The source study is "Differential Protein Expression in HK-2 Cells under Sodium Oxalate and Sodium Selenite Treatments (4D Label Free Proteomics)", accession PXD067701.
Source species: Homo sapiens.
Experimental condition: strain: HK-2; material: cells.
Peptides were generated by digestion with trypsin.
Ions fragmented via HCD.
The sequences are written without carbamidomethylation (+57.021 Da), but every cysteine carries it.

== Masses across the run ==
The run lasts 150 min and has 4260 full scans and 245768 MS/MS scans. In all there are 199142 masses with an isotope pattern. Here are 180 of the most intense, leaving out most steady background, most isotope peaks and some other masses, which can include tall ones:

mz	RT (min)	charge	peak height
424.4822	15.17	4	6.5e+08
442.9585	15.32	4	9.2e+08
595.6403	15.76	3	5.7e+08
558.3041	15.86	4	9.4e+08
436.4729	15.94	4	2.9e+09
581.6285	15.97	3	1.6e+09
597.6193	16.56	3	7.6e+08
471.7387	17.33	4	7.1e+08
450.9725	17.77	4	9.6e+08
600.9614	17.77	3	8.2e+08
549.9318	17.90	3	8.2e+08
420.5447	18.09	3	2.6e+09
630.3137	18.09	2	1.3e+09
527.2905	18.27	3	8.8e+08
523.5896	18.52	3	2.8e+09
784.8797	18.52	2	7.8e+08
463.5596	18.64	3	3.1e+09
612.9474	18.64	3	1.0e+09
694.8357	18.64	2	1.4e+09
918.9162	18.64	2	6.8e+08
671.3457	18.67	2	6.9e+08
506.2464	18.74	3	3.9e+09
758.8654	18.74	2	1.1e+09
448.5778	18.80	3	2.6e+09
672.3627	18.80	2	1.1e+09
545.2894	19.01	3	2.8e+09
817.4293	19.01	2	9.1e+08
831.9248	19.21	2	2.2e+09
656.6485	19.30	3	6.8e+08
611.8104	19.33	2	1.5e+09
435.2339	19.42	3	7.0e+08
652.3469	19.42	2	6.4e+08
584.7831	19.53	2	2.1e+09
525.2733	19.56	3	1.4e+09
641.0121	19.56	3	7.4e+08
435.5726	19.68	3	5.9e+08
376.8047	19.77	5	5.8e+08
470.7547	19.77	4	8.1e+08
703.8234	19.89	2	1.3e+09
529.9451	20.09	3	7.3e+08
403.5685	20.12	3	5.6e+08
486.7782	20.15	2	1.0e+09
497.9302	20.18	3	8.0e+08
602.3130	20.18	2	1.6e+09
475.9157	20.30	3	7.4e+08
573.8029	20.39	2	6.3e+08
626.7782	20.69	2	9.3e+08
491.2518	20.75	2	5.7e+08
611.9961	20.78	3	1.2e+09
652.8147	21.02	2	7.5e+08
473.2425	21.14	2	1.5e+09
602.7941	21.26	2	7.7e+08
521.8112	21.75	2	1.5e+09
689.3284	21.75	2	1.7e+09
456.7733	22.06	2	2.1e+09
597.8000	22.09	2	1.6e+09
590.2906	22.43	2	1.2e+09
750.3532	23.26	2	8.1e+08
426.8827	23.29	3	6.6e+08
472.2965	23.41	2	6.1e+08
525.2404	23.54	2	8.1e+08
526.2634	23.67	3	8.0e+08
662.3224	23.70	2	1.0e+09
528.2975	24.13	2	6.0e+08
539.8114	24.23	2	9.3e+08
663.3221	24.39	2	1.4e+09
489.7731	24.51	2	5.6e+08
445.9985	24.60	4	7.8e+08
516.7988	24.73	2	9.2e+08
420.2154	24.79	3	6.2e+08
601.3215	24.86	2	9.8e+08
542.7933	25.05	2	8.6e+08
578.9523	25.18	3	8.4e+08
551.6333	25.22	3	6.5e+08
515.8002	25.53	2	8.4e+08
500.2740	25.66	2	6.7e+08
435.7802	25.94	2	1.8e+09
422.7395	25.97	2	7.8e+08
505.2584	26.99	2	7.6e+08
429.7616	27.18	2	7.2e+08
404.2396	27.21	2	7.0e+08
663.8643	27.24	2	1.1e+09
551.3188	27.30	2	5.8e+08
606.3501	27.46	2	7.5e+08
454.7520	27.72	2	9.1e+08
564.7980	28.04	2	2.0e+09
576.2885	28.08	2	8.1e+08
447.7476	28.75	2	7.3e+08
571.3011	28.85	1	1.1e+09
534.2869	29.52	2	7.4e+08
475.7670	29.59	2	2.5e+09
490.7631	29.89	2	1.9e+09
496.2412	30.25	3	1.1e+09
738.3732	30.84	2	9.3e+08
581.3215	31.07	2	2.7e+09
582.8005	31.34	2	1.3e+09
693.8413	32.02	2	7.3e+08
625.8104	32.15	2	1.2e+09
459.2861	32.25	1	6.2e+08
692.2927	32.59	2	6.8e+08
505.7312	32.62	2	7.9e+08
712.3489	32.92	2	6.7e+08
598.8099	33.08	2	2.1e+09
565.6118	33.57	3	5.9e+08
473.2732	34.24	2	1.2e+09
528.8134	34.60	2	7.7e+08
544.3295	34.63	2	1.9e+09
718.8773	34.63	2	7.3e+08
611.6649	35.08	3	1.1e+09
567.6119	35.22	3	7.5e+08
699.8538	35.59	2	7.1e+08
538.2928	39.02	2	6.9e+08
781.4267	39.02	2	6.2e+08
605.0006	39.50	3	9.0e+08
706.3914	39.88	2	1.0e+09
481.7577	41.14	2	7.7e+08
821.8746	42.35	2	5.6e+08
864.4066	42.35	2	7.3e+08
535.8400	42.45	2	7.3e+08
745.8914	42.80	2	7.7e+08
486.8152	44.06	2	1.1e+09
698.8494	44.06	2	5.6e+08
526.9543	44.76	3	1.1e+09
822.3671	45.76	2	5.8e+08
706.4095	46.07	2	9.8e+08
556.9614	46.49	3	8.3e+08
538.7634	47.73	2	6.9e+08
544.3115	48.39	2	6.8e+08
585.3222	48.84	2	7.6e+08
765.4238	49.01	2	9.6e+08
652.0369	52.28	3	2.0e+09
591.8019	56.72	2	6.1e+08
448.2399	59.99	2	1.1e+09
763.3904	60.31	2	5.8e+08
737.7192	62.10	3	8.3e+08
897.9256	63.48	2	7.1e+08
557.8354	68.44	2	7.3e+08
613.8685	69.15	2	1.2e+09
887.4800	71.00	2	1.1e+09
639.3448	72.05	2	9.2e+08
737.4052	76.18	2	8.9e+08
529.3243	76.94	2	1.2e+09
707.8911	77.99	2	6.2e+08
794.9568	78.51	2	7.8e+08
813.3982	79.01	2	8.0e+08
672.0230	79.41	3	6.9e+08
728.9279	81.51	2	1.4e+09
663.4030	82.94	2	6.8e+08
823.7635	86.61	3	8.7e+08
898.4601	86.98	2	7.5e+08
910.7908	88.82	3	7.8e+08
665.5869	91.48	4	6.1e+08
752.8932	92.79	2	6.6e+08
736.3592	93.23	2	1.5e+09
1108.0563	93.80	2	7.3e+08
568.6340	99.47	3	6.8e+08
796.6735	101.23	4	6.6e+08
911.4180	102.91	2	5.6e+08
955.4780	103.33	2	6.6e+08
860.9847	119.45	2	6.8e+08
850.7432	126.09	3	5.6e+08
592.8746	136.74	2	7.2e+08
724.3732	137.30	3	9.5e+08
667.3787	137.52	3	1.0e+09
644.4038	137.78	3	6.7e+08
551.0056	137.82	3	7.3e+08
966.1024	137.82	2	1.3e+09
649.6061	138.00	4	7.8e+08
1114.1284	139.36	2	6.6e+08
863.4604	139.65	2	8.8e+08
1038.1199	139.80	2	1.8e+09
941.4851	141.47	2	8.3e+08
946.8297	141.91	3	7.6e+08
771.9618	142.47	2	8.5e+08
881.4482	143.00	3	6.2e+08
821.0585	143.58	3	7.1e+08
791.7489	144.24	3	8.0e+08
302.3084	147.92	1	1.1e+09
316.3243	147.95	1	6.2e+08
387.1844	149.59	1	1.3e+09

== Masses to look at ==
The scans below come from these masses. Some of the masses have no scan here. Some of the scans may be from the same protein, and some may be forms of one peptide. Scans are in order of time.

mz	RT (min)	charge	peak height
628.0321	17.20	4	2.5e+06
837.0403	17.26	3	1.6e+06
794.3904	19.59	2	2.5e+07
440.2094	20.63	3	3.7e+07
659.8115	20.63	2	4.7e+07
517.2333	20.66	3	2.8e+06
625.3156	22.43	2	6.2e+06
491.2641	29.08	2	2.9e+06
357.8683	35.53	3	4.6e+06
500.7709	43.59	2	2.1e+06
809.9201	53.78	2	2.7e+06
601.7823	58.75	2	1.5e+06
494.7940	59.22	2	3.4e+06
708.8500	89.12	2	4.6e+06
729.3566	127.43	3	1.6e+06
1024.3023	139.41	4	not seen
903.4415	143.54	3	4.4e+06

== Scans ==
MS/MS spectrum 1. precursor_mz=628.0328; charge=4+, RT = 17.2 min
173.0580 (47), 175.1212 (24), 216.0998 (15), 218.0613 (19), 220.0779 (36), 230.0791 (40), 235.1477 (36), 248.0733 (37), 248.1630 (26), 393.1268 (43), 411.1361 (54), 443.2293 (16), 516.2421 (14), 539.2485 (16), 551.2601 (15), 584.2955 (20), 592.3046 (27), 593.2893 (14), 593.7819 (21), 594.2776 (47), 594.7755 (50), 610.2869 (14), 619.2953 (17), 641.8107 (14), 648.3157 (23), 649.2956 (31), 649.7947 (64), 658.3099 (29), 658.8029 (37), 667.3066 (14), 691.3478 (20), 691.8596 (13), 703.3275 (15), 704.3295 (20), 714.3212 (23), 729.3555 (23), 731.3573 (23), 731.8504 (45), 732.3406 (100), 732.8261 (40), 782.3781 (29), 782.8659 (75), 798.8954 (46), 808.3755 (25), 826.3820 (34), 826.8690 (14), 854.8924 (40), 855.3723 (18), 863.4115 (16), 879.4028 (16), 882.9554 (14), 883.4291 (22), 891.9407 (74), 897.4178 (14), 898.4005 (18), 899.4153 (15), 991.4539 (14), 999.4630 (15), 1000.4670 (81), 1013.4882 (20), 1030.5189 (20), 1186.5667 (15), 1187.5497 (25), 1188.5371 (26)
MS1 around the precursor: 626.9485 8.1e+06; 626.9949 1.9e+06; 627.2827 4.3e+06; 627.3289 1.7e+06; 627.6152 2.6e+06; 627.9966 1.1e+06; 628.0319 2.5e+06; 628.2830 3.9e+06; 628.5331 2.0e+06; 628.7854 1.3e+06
Sequence: CSYVGCGESQVDHSTIHSQETK 0.99
Fragment ions: 220.0779: a2+; 248.0733: b2+; 248.1630: y2+; 393.1268: b3-H2O+; 411.1361: b3+; 584.2955: y10++; 592.3046: y5+; 641.8107: y11++; 667.3066: y18+++; 691.3478: y12++; 729.3555: y6+; 798.8954: y14++; 854.8924: y15-NH3++; 863.4115: y15++; 883.4291: y16-NH3++; 891.9407: y16++; 991.4539: y18-H2O++; 1000.4670: y18++; 1013.4882: y9-NH3+; 1030.5189: y9+

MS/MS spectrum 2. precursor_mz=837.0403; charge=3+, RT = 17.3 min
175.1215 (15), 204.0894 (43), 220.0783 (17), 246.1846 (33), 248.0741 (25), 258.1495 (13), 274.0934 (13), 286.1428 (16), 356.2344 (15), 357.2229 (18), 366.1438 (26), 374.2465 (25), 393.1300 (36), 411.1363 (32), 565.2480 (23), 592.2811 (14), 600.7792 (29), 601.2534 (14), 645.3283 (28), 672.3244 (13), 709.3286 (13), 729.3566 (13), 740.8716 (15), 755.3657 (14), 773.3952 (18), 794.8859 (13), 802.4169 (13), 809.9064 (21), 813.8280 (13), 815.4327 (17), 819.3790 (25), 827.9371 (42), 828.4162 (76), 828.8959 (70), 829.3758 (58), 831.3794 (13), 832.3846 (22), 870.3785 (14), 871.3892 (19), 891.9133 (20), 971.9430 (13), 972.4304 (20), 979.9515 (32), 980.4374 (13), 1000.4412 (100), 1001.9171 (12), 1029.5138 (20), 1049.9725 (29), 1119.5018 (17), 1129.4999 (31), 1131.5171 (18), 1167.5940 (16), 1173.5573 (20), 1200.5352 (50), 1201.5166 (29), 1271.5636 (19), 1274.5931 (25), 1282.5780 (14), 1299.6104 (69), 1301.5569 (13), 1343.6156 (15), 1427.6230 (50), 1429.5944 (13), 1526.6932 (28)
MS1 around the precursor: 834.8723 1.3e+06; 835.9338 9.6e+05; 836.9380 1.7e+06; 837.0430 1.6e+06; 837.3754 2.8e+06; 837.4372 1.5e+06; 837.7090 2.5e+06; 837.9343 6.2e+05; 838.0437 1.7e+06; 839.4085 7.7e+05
The same neutral mass as scan 1, in a different charge state and at about the same time. The peaks in common include scan 1's b2+, b3+ and y6+.
Sequence: CSYVGCGESQVDHSTIHSQETK 0.90
Fragment ions: 220.0783: a2+; 248.0741: b2+; 393.1300: b3-H2O+; 411.1363: b3+; 729.3566: y6+; 755.3657: y13++; 891.9133: y16++; 971.9430: y17++; 1000.4412: y18++; 1049.9725: y19++; 1131.5171: y20++; 1167.5940: y10+; 1282.5780: y11+

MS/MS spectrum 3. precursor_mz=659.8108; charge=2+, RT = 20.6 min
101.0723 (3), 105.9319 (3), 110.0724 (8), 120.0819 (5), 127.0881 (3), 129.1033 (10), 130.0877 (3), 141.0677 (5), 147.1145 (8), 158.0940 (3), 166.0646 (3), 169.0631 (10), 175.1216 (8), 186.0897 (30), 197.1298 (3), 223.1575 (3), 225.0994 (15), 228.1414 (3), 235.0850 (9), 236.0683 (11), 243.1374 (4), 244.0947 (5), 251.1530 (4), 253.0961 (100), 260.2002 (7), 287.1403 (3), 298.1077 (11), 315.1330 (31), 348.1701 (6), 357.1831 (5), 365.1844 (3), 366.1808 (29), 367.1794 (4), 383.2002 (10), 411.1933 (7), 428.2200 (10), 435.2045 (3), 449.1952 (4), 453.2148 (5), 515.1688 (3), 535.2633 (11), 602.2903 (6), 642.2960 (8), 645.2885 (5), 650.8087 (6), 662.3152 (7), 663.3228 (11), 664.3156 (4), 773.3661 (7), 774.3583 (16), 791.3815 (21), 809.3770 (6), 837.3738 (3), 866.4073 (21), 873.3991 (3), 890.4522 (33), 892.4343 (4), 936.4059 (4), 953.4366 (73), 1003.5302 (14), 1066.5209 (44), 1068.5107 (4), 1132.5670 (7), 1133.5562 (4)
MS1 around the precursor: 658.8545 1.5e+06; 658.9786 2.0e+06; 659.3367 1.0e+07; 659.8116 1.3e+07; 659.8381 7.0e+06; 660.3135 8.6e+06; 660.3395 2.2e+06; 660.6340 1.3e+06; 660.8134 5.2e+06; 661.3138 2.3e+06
Sequence: DHLSGFNVCNR 0.99
Fragment ions: 110.0724: immonium H; 120.0819: immonium F; 158.0940: y1-NH3+; 175.1216: y1+; 223.1575: int. HL-CO; 225.0994: a2+; 235.0850: b2-H2O+; 251.1530: int. HL; 253.0961: b2+; 348.1701: b3-H2O+; 366.1808: b3+; 435.2045: b4-H2O+; 449.1952: y3+; 453.2148: b4+; 602.2903: y10++; 645.2885: y5-NH3+; 650.8087: prec-H2O++; 662.3152: y5+; 809.3770: y6+; 866.4073: y7+; 936.4059: y8-NH3+; 953.4366: y8+; 1066.5209: y9+

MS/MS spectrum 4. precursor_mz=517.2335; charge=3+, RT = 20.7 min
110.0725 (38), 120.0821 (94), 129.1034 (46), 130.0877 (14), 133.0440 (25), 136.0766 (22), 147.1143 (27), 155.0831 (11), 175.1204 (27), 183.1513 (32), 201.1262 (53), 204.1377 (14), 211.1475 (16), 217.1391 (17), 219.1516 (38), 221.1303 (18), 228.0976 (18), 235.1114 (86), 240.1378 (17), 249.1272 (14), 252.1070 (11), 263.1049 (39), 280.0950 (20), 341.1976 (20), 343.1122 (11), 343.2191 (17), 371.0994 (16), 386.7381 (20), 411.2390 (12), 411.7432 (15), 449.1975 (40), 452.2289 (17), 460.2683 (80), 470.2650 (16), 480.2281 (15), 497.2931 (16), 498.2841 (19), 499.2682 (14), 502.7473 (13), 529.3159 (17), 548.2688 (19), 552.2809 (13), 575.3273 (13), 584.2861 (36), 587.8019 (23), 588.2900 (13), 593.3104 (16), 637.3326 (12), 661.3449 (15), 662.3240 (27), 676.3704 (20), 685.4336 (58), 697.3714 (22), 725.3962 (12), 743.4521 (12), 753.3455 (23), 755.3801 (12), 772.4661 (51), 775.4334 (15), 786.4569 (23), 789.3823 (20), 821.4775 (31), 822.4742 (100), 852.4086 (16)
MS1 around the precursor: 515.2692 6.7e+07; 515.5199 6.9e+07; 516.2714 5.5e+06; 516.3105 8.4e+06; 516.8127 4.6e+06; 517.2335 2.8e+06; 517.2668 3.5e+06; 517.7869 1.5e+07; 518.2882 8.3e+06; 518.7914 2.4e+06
Sequence: ACDHLSGFNVCNR 0.35
Fragment ions: 110.0725: immonium H; 120.0821: immonium F; 133.0440: immonium C(cam); 175.1204: y1+; 449.1975: y3+; 548.2688: y4+

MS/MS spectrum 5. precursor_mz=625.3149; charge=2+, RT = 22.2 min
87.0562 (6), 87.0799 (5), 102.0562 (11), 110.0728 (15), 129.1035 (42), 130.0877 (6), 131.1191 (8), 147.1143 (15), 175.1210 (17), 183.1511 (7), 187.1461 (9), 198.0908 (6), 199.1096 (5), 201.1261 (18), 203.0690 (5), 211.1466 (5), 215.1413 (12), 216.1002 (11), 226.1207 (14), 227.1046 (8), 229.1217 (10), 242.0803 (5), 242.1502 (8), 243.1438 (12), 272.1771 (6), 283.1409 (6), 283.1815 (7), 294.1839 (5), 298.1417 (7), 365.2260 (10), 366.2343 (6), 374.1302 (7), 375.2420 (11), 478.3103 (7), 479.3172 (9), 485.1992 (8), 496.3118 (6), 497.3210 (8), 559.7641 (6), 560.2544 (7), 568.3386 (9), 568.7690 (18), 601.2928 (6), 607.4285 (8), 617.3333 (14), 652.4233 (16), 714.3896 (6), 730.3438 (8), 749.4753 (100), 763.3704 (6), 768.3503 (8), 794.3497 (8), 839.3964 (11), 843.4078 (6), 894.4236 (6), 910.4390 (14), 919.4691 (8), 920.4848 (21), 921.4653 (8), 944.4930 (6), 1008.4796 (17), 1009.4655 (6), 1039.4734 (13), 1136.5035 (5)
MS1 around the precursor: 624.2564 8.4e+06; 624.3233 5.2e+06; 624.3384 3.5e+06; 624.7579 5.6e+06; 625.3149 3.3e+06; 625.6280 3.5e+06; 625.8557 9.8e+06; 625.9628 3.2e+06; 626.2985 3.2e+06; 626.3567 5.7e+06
Sequence: LPEAASYDEVR 0.99
Fragment ions: 102.0562: immonium E; 175.1210: y1+; 183.1511: a2+; 211.1466: b2+; 559.7641: y10-H2O++; 560.2544: y10-NH3++; 568.7690: y10++; 768.3503: y6+; 839.3964: y7+; 910.4390: y8+; 1039.4734: y9+; 1136.5035: y10+

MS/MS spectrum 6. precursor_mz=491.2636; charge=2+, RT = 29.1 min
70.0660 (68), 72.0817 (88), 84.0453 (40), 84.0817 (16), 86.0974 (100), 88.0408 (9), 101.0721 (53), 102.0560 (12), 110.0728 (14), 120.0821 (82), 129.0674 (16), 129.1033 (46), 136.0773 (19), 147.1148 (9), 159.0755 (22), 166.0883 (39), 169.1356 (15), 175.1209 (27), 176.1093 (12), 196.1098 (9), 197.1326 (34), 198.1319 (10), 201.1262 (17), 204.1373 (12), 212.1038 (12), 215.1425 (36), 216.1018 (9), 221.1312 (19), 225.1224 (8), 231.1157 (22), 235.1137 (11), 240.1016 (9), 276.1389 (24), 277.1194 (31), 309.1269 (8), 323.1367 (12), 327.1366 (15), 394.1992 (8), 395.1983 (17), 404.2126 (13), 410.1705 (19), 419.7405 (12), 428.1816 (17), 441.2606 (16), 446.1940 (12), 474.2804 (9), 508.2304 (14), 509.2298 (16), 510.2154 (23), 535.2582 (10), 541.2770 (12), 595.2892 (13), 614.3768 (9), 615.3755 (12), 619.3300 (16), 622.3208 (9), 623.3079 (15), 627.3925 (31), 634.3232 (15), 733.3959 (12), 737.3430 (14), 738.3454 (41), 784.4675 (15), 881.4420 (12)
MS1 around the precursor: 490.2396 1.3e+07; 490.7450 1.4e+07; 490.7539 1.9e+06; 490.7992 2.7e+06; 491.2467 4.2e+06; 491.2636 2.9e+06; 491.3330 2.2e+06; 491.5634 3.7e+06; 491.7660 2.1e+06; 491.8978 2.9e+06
Sequence: FTVVMAEGK 0.90
Fragment ions: 72.0817: immonium V; 84.0453: immonium E-H2O; 84.0817: immonium K-NH3; 102.0560: immonium E; 120.0821: immonium F; 129.1033: y1-H2O+; 147.1148: y1+; 204.1373: y2+; 221.1312: a2+; 231.1157: b2-H2O+; 404.2126: y4+; 535.2582: y5+; 634.3232: y6+; 733.3959: y7+

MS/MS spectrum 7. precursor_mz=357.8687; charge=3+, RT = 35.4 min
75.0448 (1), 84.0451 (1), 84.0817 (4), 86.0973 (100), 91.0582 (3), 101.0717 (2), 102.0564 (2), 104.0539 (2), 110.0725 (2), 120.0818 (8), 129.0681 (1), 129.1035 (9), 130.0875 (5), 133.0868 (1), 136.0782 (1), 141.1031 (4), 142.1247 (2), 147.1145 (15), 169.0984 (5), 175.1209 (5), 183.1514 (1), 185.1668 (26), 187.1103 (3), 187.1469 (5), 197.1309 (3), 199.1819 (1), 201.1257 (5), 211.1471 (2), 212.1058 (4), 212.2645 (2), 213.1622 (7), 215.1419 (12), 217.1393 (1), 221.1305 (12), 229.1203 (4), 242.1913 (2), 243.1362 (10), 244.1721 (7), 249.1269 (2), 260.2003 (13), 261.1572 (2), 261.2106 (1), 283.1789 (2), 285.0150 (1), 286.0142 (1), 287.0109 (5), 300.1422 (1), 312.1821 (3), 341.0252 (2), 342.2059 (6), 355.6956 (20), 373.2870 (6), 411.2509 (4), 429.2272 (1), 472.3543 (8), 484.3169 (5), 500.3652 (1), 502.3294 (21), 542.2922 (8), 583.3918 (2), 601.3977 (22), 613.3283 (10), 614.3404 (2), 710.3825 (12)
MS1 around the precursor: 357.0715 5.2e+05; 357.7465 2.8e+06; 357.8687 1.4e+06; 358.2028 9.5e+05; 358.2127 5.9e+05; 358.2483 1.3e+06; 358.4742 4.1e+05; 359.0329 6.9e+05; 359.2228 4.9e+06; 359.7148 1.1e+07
Sequence: ITFPAMVHR 0.99
Fragment ions: 86.0973: immonium L/I; 104.0539: immonium M; 110.0725: immonium H; 120.0818: immonium F; 141.1031: int. PA-CO; 169.0984: int. PA; 175.1209: y1+; 187.1469: a2+; 197.1309: b2-H2O+; 215.1419: b2+; 221.1305: int. TF-CO; 249.1269: int. TF; 300.1422: int. PAM; 312.1821: y2+; 355.6956: y6++; 411.2509: y3+; 429.2272: y7++; 542.2922: y4+; 613.3283: y5+; 710.3825: y6+

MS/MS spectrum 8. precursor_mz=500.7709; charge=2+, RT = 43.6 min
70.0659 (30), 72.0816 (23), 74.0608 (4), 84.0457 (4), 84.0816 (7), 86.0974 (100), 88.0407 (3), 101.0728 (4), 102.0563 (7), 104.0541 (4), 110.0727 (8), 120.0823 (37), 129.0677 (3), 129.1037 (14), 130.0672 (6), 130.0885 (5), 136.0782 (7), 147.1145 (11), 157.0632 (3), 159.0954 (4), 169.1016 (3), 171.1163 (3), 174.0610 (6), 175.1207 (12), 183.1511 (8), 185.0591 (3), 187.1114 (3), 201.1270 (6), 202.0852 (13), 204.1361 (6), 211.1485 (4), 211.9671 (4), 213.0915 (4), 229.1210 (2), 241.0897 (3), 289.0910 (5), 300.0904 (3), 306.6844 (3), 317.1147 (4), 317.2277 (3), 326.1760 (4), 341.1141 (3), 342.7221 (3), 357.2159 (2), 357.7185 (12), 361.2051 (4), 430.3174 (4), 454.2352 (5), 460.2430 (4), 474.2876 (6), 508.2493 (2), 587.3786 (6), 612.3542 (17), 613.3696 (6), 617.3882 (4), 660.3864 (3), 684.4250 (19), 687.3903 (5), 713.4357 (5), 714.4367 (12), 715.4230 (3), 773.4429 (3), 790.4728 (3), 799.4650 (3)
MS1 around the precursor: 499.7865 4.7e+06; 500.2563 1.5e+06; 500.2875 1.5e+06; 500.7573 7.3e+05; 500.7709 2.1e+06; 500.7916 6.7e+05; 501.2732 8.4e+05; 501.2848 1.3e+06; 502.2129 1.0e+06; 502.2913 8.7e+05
Sequence: SNDPLLWR 0.65
Fragment ions: 70.0659: immonium P; 86.0974: immonium L/I; 88.0407: immonium D; 159.0954: immonium W; 175.1207: y1+; 185.0591: b2-NH3+; 202.0852: b2+; 300.0904: b3-NH3+; 317.1147: b3+; 326.1760: int. DPL; 342.7221: y5++; 361.2051: y2+; 474.2876: y3+; 587.3786: y4+; 684.4250: y5+; 799.4650: y6+

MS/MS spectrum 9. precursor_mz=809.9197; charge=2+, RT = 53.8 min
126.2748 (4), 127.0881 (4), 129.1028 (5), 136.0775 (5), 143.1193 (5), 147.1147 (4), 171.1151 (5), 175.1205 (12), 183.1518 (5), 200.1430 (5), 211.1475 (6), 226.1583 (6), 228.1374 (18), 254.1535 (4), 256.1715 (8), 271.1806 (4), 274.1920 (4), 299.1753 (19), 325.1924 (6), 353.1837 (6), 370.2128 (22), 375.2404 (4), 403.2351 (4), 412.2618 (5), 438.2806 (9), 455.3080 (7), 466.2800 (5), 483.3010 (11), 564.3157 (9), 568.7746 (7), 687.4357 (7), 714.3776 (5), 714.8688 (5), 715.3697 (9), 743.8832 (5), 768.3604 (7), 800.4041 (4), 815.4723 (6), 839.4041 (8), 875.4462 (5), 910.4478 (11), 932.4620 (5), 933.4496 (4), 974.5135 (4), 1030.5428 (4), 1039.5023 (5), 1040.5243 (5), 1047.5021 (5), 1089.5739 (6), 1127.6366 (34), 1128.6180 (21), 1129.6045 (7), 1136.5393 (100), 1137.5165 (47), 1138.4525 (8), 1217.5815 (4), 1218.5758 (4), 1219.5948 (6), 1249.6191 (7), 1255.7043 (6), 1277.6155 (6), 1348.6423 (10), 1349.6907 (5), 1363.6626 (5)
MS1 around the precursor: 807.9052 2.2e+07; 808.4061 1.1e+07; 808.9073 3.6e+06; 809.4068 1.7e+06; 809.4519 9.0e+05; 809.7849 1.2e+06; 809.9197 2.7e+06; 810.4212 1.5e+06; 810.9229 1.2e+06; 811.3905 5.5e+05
Against scan 5, this peptide measures about 369.21 Da heavier. The peaks in common include scan 5's y1+, y6+, y7+, y8+ and y10++.
Sequence: AALNLPEAASYDEVR 0.99
Fragment ions: 136.0775: immonium Y; 175.1205: y1+; 256.1715: b3+; 274.1920: y2+; 299.1753: int. ALN; 325.1924: int. NLP; 353.1837: b4-NH3+; 370.2128: b4+; 403.2351: y3+; 412.2618: int. ALNL; 466.2800: b5-NH3+; 483.3010: b5+; 568.7746: y10++; 768.3604: y6+; 839.4041: y7+; 910.4478: y8+; 1136.5393: y10+; 1249.6191: y11+; 1363.6626: y12+

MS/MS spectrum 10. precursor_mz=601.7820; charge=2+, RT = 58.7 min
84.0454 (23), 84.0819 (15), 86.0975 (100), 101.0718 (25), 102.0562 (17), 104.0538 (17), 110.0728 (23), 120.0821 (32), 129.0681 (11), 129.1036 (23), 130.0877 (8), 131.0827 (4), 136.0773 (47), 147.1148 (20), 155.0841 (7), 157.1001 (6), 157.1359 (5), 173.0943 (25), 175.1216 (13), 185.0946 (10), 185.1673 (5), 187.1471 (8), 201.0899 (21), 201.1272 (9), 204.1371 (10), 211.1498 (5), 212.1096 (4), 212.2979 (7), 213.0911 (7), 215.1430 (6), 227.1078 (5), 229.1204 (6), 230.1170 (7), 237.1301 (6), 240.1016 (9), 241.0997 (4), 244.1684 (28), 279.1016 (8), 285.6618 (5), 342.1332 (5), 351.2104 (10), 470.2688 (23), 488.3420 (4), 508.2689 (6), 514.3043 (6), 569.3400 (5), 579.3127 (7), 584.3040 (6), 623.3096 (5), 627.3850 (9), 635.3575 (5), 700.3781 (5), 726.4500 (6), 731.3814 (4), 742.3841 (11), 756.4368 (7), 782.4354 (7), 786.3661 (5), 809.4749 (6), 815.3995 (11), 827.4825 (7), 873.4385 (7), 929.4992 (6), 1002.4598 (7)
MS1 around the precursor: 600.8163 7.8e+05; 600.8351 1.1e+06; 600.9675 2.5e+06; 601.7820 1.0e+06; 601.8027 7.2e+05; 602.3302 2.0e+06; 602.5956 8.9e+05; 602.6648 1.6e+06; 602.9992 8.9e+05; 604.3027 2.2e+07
Sequence: AEEMYDIFGK 0.75
Fragment ions: 84.0454: immonium E-H2O; 84.0819: immonium K-NH3; 86.0975: immonium L/I; 102.0562: immonium E; 104.0538: immonium M; 120.0821: immonium F; 129.1036: y1-H2O+; 130.0877: y1-NH3+; 136.0773: immonium Y; 147.1148: y1+; 173.0943: a2+; 201.0899: b2+; 204.1371: y2+; 351.2104: y3+; 579.3127: y5+; 742.3841: y6+; 873.4385: y7+; 1002.4598: y8+

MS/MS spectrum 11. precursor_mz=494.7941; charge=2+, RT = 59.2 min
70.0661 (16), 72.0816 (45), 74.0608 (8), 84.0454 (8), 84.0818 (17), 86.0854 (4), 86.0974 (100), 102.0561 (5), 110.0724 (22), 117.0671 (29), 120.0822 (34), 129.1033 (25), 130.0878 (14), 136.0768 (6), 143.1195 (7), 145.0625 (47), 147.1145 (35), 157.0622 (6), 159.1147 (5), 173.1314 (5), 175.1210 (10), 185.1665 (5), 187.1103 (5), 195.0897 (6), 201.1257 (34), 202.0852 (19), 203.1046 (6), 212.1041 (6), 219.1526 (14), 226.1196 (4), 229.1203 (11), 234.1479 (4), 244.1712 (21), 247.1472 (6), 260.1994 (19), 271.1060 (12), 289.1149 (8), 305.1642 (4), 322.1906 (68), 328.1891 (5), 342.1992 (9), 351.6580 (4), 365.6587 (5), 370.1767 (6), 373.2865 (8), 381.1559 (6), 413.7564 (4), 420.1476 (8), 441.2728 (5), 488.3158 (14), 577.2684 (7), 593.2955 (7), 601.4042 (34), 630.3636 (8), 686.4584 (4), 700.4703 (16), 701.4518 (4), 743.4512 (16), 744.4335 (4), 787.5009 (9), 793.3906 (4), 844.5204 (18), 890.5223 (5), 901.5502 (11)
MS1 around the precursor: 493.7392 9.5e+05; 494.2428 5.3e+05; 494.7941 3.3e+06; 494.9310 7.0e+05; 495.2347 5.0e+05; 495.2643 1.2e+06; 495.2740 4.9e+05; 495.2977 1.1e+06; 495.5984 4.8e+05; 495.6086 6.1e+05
Sequence: SGGSVLDIIK 0.99
Fragment ions: 72.0816: immonium V; 84.0818: immonium K-NH3; 86.0974: immonium L/I; 117.0671: a2+; 129.1033: y1-H2O+; 130.0878: y1-NH3+; 145.0625: b2+; 147.1145: y1+; 159.1147: int. SV-CO; 187.1103: int. SV; 201.1257: int. LD-CO; 202.0852: b3+; 229.1203: int. LD; 260.1994: y2+; 271.1060: b4-H2O+; 289.1149: b4+; 328.1891: int. VLD; 370.1767: b5-H2O+; 373.2865: y3+; 413.7564: y8-H2O++; 441.2728: int. VLDI; 488.3158: y4+; 601.4042: y5+; 700.4703: y6+; 787.5009: y7+; 844.5204: y8+; 901.5502: y9+

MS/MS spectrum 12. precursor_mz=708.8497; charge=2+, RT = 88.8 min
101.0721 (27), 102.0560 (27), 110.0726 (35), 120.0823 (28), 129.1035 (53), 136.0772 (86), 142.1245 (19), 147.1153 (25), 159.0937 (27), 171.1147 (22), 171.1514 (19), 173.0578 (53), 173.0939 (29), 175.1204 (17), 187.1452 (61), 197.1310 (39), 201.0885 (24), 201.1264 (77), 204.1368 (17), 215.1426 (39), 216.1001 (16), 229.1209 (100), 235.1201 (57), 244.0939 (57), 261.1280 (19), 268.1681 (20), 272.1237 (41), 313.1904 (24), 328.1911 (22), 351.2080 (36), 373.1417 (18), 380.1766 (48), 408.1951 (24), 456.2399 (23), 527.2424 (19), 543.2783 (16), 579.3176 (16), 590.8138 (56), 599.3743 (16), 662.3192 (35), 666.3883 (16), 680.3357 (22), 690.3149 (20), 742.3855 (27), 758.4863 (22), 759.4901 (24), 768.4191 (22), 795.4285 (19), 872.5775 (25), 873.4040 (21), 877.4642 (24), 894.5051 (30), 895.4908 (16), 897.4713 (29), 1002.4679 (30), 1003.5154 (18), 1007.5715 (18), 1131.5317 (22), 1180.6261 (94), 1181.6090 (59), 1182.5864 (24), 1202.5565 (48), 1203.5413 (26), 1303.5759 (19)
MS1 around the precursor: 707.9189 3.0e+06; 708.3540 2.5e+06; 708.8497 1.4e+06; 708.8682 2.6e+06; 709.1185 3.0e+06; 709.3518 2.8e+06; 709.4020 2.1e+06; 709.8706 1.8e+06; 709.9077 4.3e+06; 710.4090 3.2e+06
Sequence: ITAEEMYDIFGK 0.99
Fragment ions: 102.0560: immonium E; 120.0823: immonium F; 129.1035: y1-H2O+; 136.0772: immonium Y; 147.1153: y1+; 187.1452: a2+; 197.1310: b2-H2O+; 204.1368: y2+; 215.1426: b2+; 268.1681: b3-H2O+; 351.2080: y3+; 579.3176: y5+; 742.3855: y6+; 873.4040: y7+; 1002.4679: y8+; 1131.5317: y9+; 1202.5565: y10+; 1303.5759: y11+

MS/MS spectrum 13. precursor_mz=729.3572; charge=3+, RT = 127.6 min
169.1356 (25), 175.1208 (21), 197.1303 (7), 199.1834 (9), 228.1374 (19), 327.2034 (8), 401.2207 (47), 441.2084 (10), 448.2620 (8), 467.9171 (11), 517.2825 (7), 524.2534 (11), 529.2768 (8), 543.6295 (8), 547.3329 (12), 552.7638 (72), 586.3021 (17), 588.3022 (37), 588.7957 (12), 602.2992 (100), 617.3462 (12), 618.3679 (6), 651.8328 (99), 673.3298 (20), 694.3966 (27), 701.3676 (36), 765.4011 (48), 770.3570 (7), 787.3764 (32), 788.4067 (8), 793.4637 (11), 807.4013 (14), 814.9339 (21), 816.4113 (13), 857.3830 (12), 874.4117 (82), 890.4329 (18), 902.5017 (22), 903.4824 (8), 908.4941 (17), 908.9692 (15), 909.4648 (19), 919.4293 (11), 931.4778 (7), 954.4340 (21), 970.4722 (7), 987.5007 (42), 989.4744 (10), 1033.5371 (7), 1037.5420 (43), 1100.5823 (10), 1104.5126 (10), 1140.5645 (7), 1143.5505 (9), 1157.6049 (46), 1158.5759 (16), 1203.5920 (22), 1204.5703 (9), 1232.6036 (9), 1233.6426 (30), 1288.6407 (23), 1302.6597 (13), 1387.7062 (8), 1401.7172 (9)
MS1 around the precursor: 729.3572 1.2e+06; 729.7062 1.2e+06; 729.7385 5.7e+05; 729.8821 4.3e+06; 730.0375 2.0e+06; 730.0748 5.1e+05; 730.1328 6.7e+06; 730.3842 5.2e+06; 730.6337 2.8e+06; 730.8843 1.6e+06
Sequence: LSLGTSELDMGKGPM[+15.9949]YDVEK 0.50; alternatively LSLGTSELDM[+15.9949]GKGPMYDVEK 0.05; alternatively MNRSHRHGAGSGCLGTMEVK isolated at M+1 0.05
Fragment ions under the best match: 954.4340: y8+; 1104.5126: b11+; 1232.6036: b12+
Apparently also in the isolation window: HVDAHATLSDGVVVQVMGLLSNSGQPER/4 at m/z 729.88, with 175.1208: y1+; 529.2768: y4+; 673.3298: y6+; 1387.7062: y13+; 1401.7172: b14+

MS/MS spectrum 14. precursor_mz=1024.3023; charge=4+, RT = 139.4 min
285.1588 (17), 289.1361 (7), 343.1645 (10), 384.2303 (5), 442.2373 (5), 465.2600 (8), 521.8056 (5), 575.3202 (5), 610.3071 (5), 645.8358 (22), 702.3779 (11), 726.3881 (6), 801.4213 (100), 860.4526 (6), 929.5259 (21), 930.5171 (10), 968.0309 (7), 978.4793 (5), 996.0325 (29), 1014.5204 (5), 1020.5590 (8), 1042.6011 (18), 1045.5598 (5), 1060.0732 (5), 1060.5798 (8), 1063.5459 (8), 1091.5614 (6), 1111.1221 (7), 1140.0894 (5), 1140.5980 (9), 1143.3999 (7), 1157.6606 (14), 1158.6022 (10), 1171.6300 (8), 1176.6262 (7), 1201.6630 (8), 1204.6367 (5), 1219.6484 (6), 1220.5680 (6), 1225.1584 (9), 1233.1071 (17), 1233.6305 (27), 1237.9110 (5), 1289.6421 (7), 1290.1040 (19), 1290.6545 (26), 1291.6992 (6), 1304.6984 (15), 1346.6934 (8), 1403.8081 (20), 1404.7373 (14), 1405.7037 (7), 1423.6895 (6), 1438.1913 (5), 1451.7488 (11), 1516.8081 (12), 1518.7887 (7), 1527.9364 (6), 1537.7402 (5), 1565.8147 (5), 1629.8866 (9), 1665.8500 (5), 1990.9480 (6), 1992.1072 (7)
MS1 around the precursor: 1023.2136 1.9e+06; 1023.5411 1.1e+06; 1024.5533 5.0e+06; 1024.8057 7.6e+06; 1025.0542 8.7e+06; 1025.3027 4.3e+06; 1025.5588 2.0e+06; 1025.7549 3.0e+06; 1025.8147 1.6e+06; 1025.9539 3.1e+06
Sequence: NGQIHRDVKAGNILLGEDGSVQIADFGVSAFLAT[-18.0106]GGDITR 0.05; alternatively NGQIHRDVKAGNILLGEDGSVQIADFGVSAFLATGGDIT[-18.0106]R 0.05; alternatively NGQIHRDVKAGNILLGEDGSVQIADFGVSAFLATGGD[-18.0106]ITR 0.05; alternatively NGQIHRDVKAGNILLGED[-18.0106]GSVQIADFGVSAFLATGGDITR 0.05
Fragment ions under the best match: 645.8358: b12++; 702.3779: b13++; 1014.5204: y10-H2O+; 1140.0894: y23++; 1140.5980: y23++ iso1; 1158.6022: b11-H2O+; 1176.6262: b11+; 1233.1071: y25++; 1289.6421: y26++; 1290.6545: b12+; 1346.6934: y14+; 1516.8081: b14+; 1629.8866: b15+

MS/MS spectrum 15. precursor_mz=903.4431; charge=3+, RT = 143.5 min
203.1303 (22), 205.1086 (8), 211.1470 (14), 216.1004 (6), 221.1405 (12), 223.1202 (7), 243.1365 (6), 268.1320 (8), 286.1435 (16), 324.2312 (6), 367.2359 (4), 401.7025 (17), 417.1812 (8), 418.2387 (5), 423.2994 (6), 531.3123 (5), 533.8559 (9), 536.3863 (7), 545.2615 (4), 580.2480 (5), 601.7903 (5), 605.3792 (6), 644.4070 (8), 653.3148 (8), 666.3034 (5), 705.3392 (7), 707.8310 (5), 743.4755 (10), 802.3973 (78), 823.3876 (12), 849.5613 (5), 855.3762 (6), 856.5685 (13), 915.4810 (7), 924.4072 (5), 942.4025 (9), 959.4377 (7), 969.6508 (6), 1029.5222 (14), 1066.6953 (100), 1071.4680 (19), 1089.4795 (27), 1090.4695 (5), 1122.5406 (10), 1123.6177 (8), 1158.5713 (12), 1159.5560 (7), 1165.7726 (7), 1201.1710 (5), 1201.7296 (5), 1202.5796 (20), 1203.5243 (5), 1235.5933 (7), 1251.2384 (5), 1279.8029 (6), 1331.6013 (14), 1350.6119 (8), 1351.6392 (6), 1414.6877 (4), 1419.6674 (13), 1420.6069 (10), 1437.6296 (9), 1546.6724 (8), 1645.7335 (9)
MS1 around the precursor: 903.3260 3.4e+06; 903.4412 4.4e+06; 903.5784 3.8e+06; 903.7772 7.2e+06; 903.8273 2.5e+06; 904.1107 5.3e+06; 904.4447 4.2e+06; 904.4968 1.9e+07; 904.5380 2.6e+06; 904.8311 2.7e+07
Sequence: [+42.0106]-ATAMYLEHYLDSIENLPCELQR 0.99
Fragment ions: 268.1320: b3-H2O+; 286.1435: b3+; 401.7025: y6++; 417.1812: b4+; 580.2480: b5+; 705.3392: y5+; 802.3973: y6+; 915.4810: y7+; 959.4377: b8+; 1029.5222: y8+; 1158.5713: y9+; 1235.5933: b10+; 1350.6119: b11+; 1437.6296: b12+

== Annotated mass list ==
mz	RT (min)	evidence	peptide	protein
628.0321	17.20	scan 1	CSYVGCGESQVDHSTIHSQETK	USP33
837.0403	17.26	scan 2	CSYVGCGESQVDHSTIHSQETK	USP33
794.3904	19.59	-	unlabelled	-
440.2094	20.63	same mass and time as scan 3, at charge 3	DHLSGFNVCNR	SF3B6
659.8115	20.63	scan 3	DHLSGFNVCNR	SF3B6
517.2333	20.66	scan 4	ACDHLSGFNVCNR (only a guess)	SF3B6, if the peptide is right
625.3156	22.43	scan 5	LPEAASYDEVR	POLR1A
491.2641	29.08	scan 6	FTVVMAEGK	PHLDA1
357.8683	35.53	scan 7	ITFPAMVHR	POLR1A
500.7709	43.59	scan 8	SNDPLLWR (uncertain)	FBXO7, if the peptide is right
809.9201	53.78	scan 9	AALNLPEAASYDEVR	POLR1A
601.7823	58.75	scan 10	AEEMYDIFGK (uncertain)	SF3B6, if the peptide is right
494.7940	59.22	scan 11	SGGSVLDIIK	OXSR1
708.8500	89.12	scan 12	ITAEEMYDIFGK	SF3B6
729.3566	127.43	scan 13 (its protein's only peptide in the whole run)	LSLGTSELDMGKGPM[+15.9949]YDVEK (only a guess)	DCLK3, if the peptide is right (rests on one peptide)
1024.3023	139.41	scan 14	NGQIHRDVKAGNILLGEDGSVQIADFGVSAFLAT[-18.0106]GGDITR (only a guess)	OXSR1, if the peptide is right
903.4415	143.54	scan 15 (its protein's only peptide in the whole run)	[+42.0106]-ATAMYLEHYLDSIENLPCELQR	ING5 (rests on one peptide)

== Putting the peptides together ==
- Scans 3 and 12: 2 peptides of Splicing factor 3B subunit 6 (SF3B6, Q9Y3B4). These scans cover residues 30-41 and 75-85 of its 125 residues. Scans 4 and 10 may belong here too.
- Scans 5, 7 and 9: 3 peptides of DNA-directed RNA polymerase I subunit RPA1 (POLR1A, O95602). These scans cover residues 225-233 and 829-843 of its 1720 residues.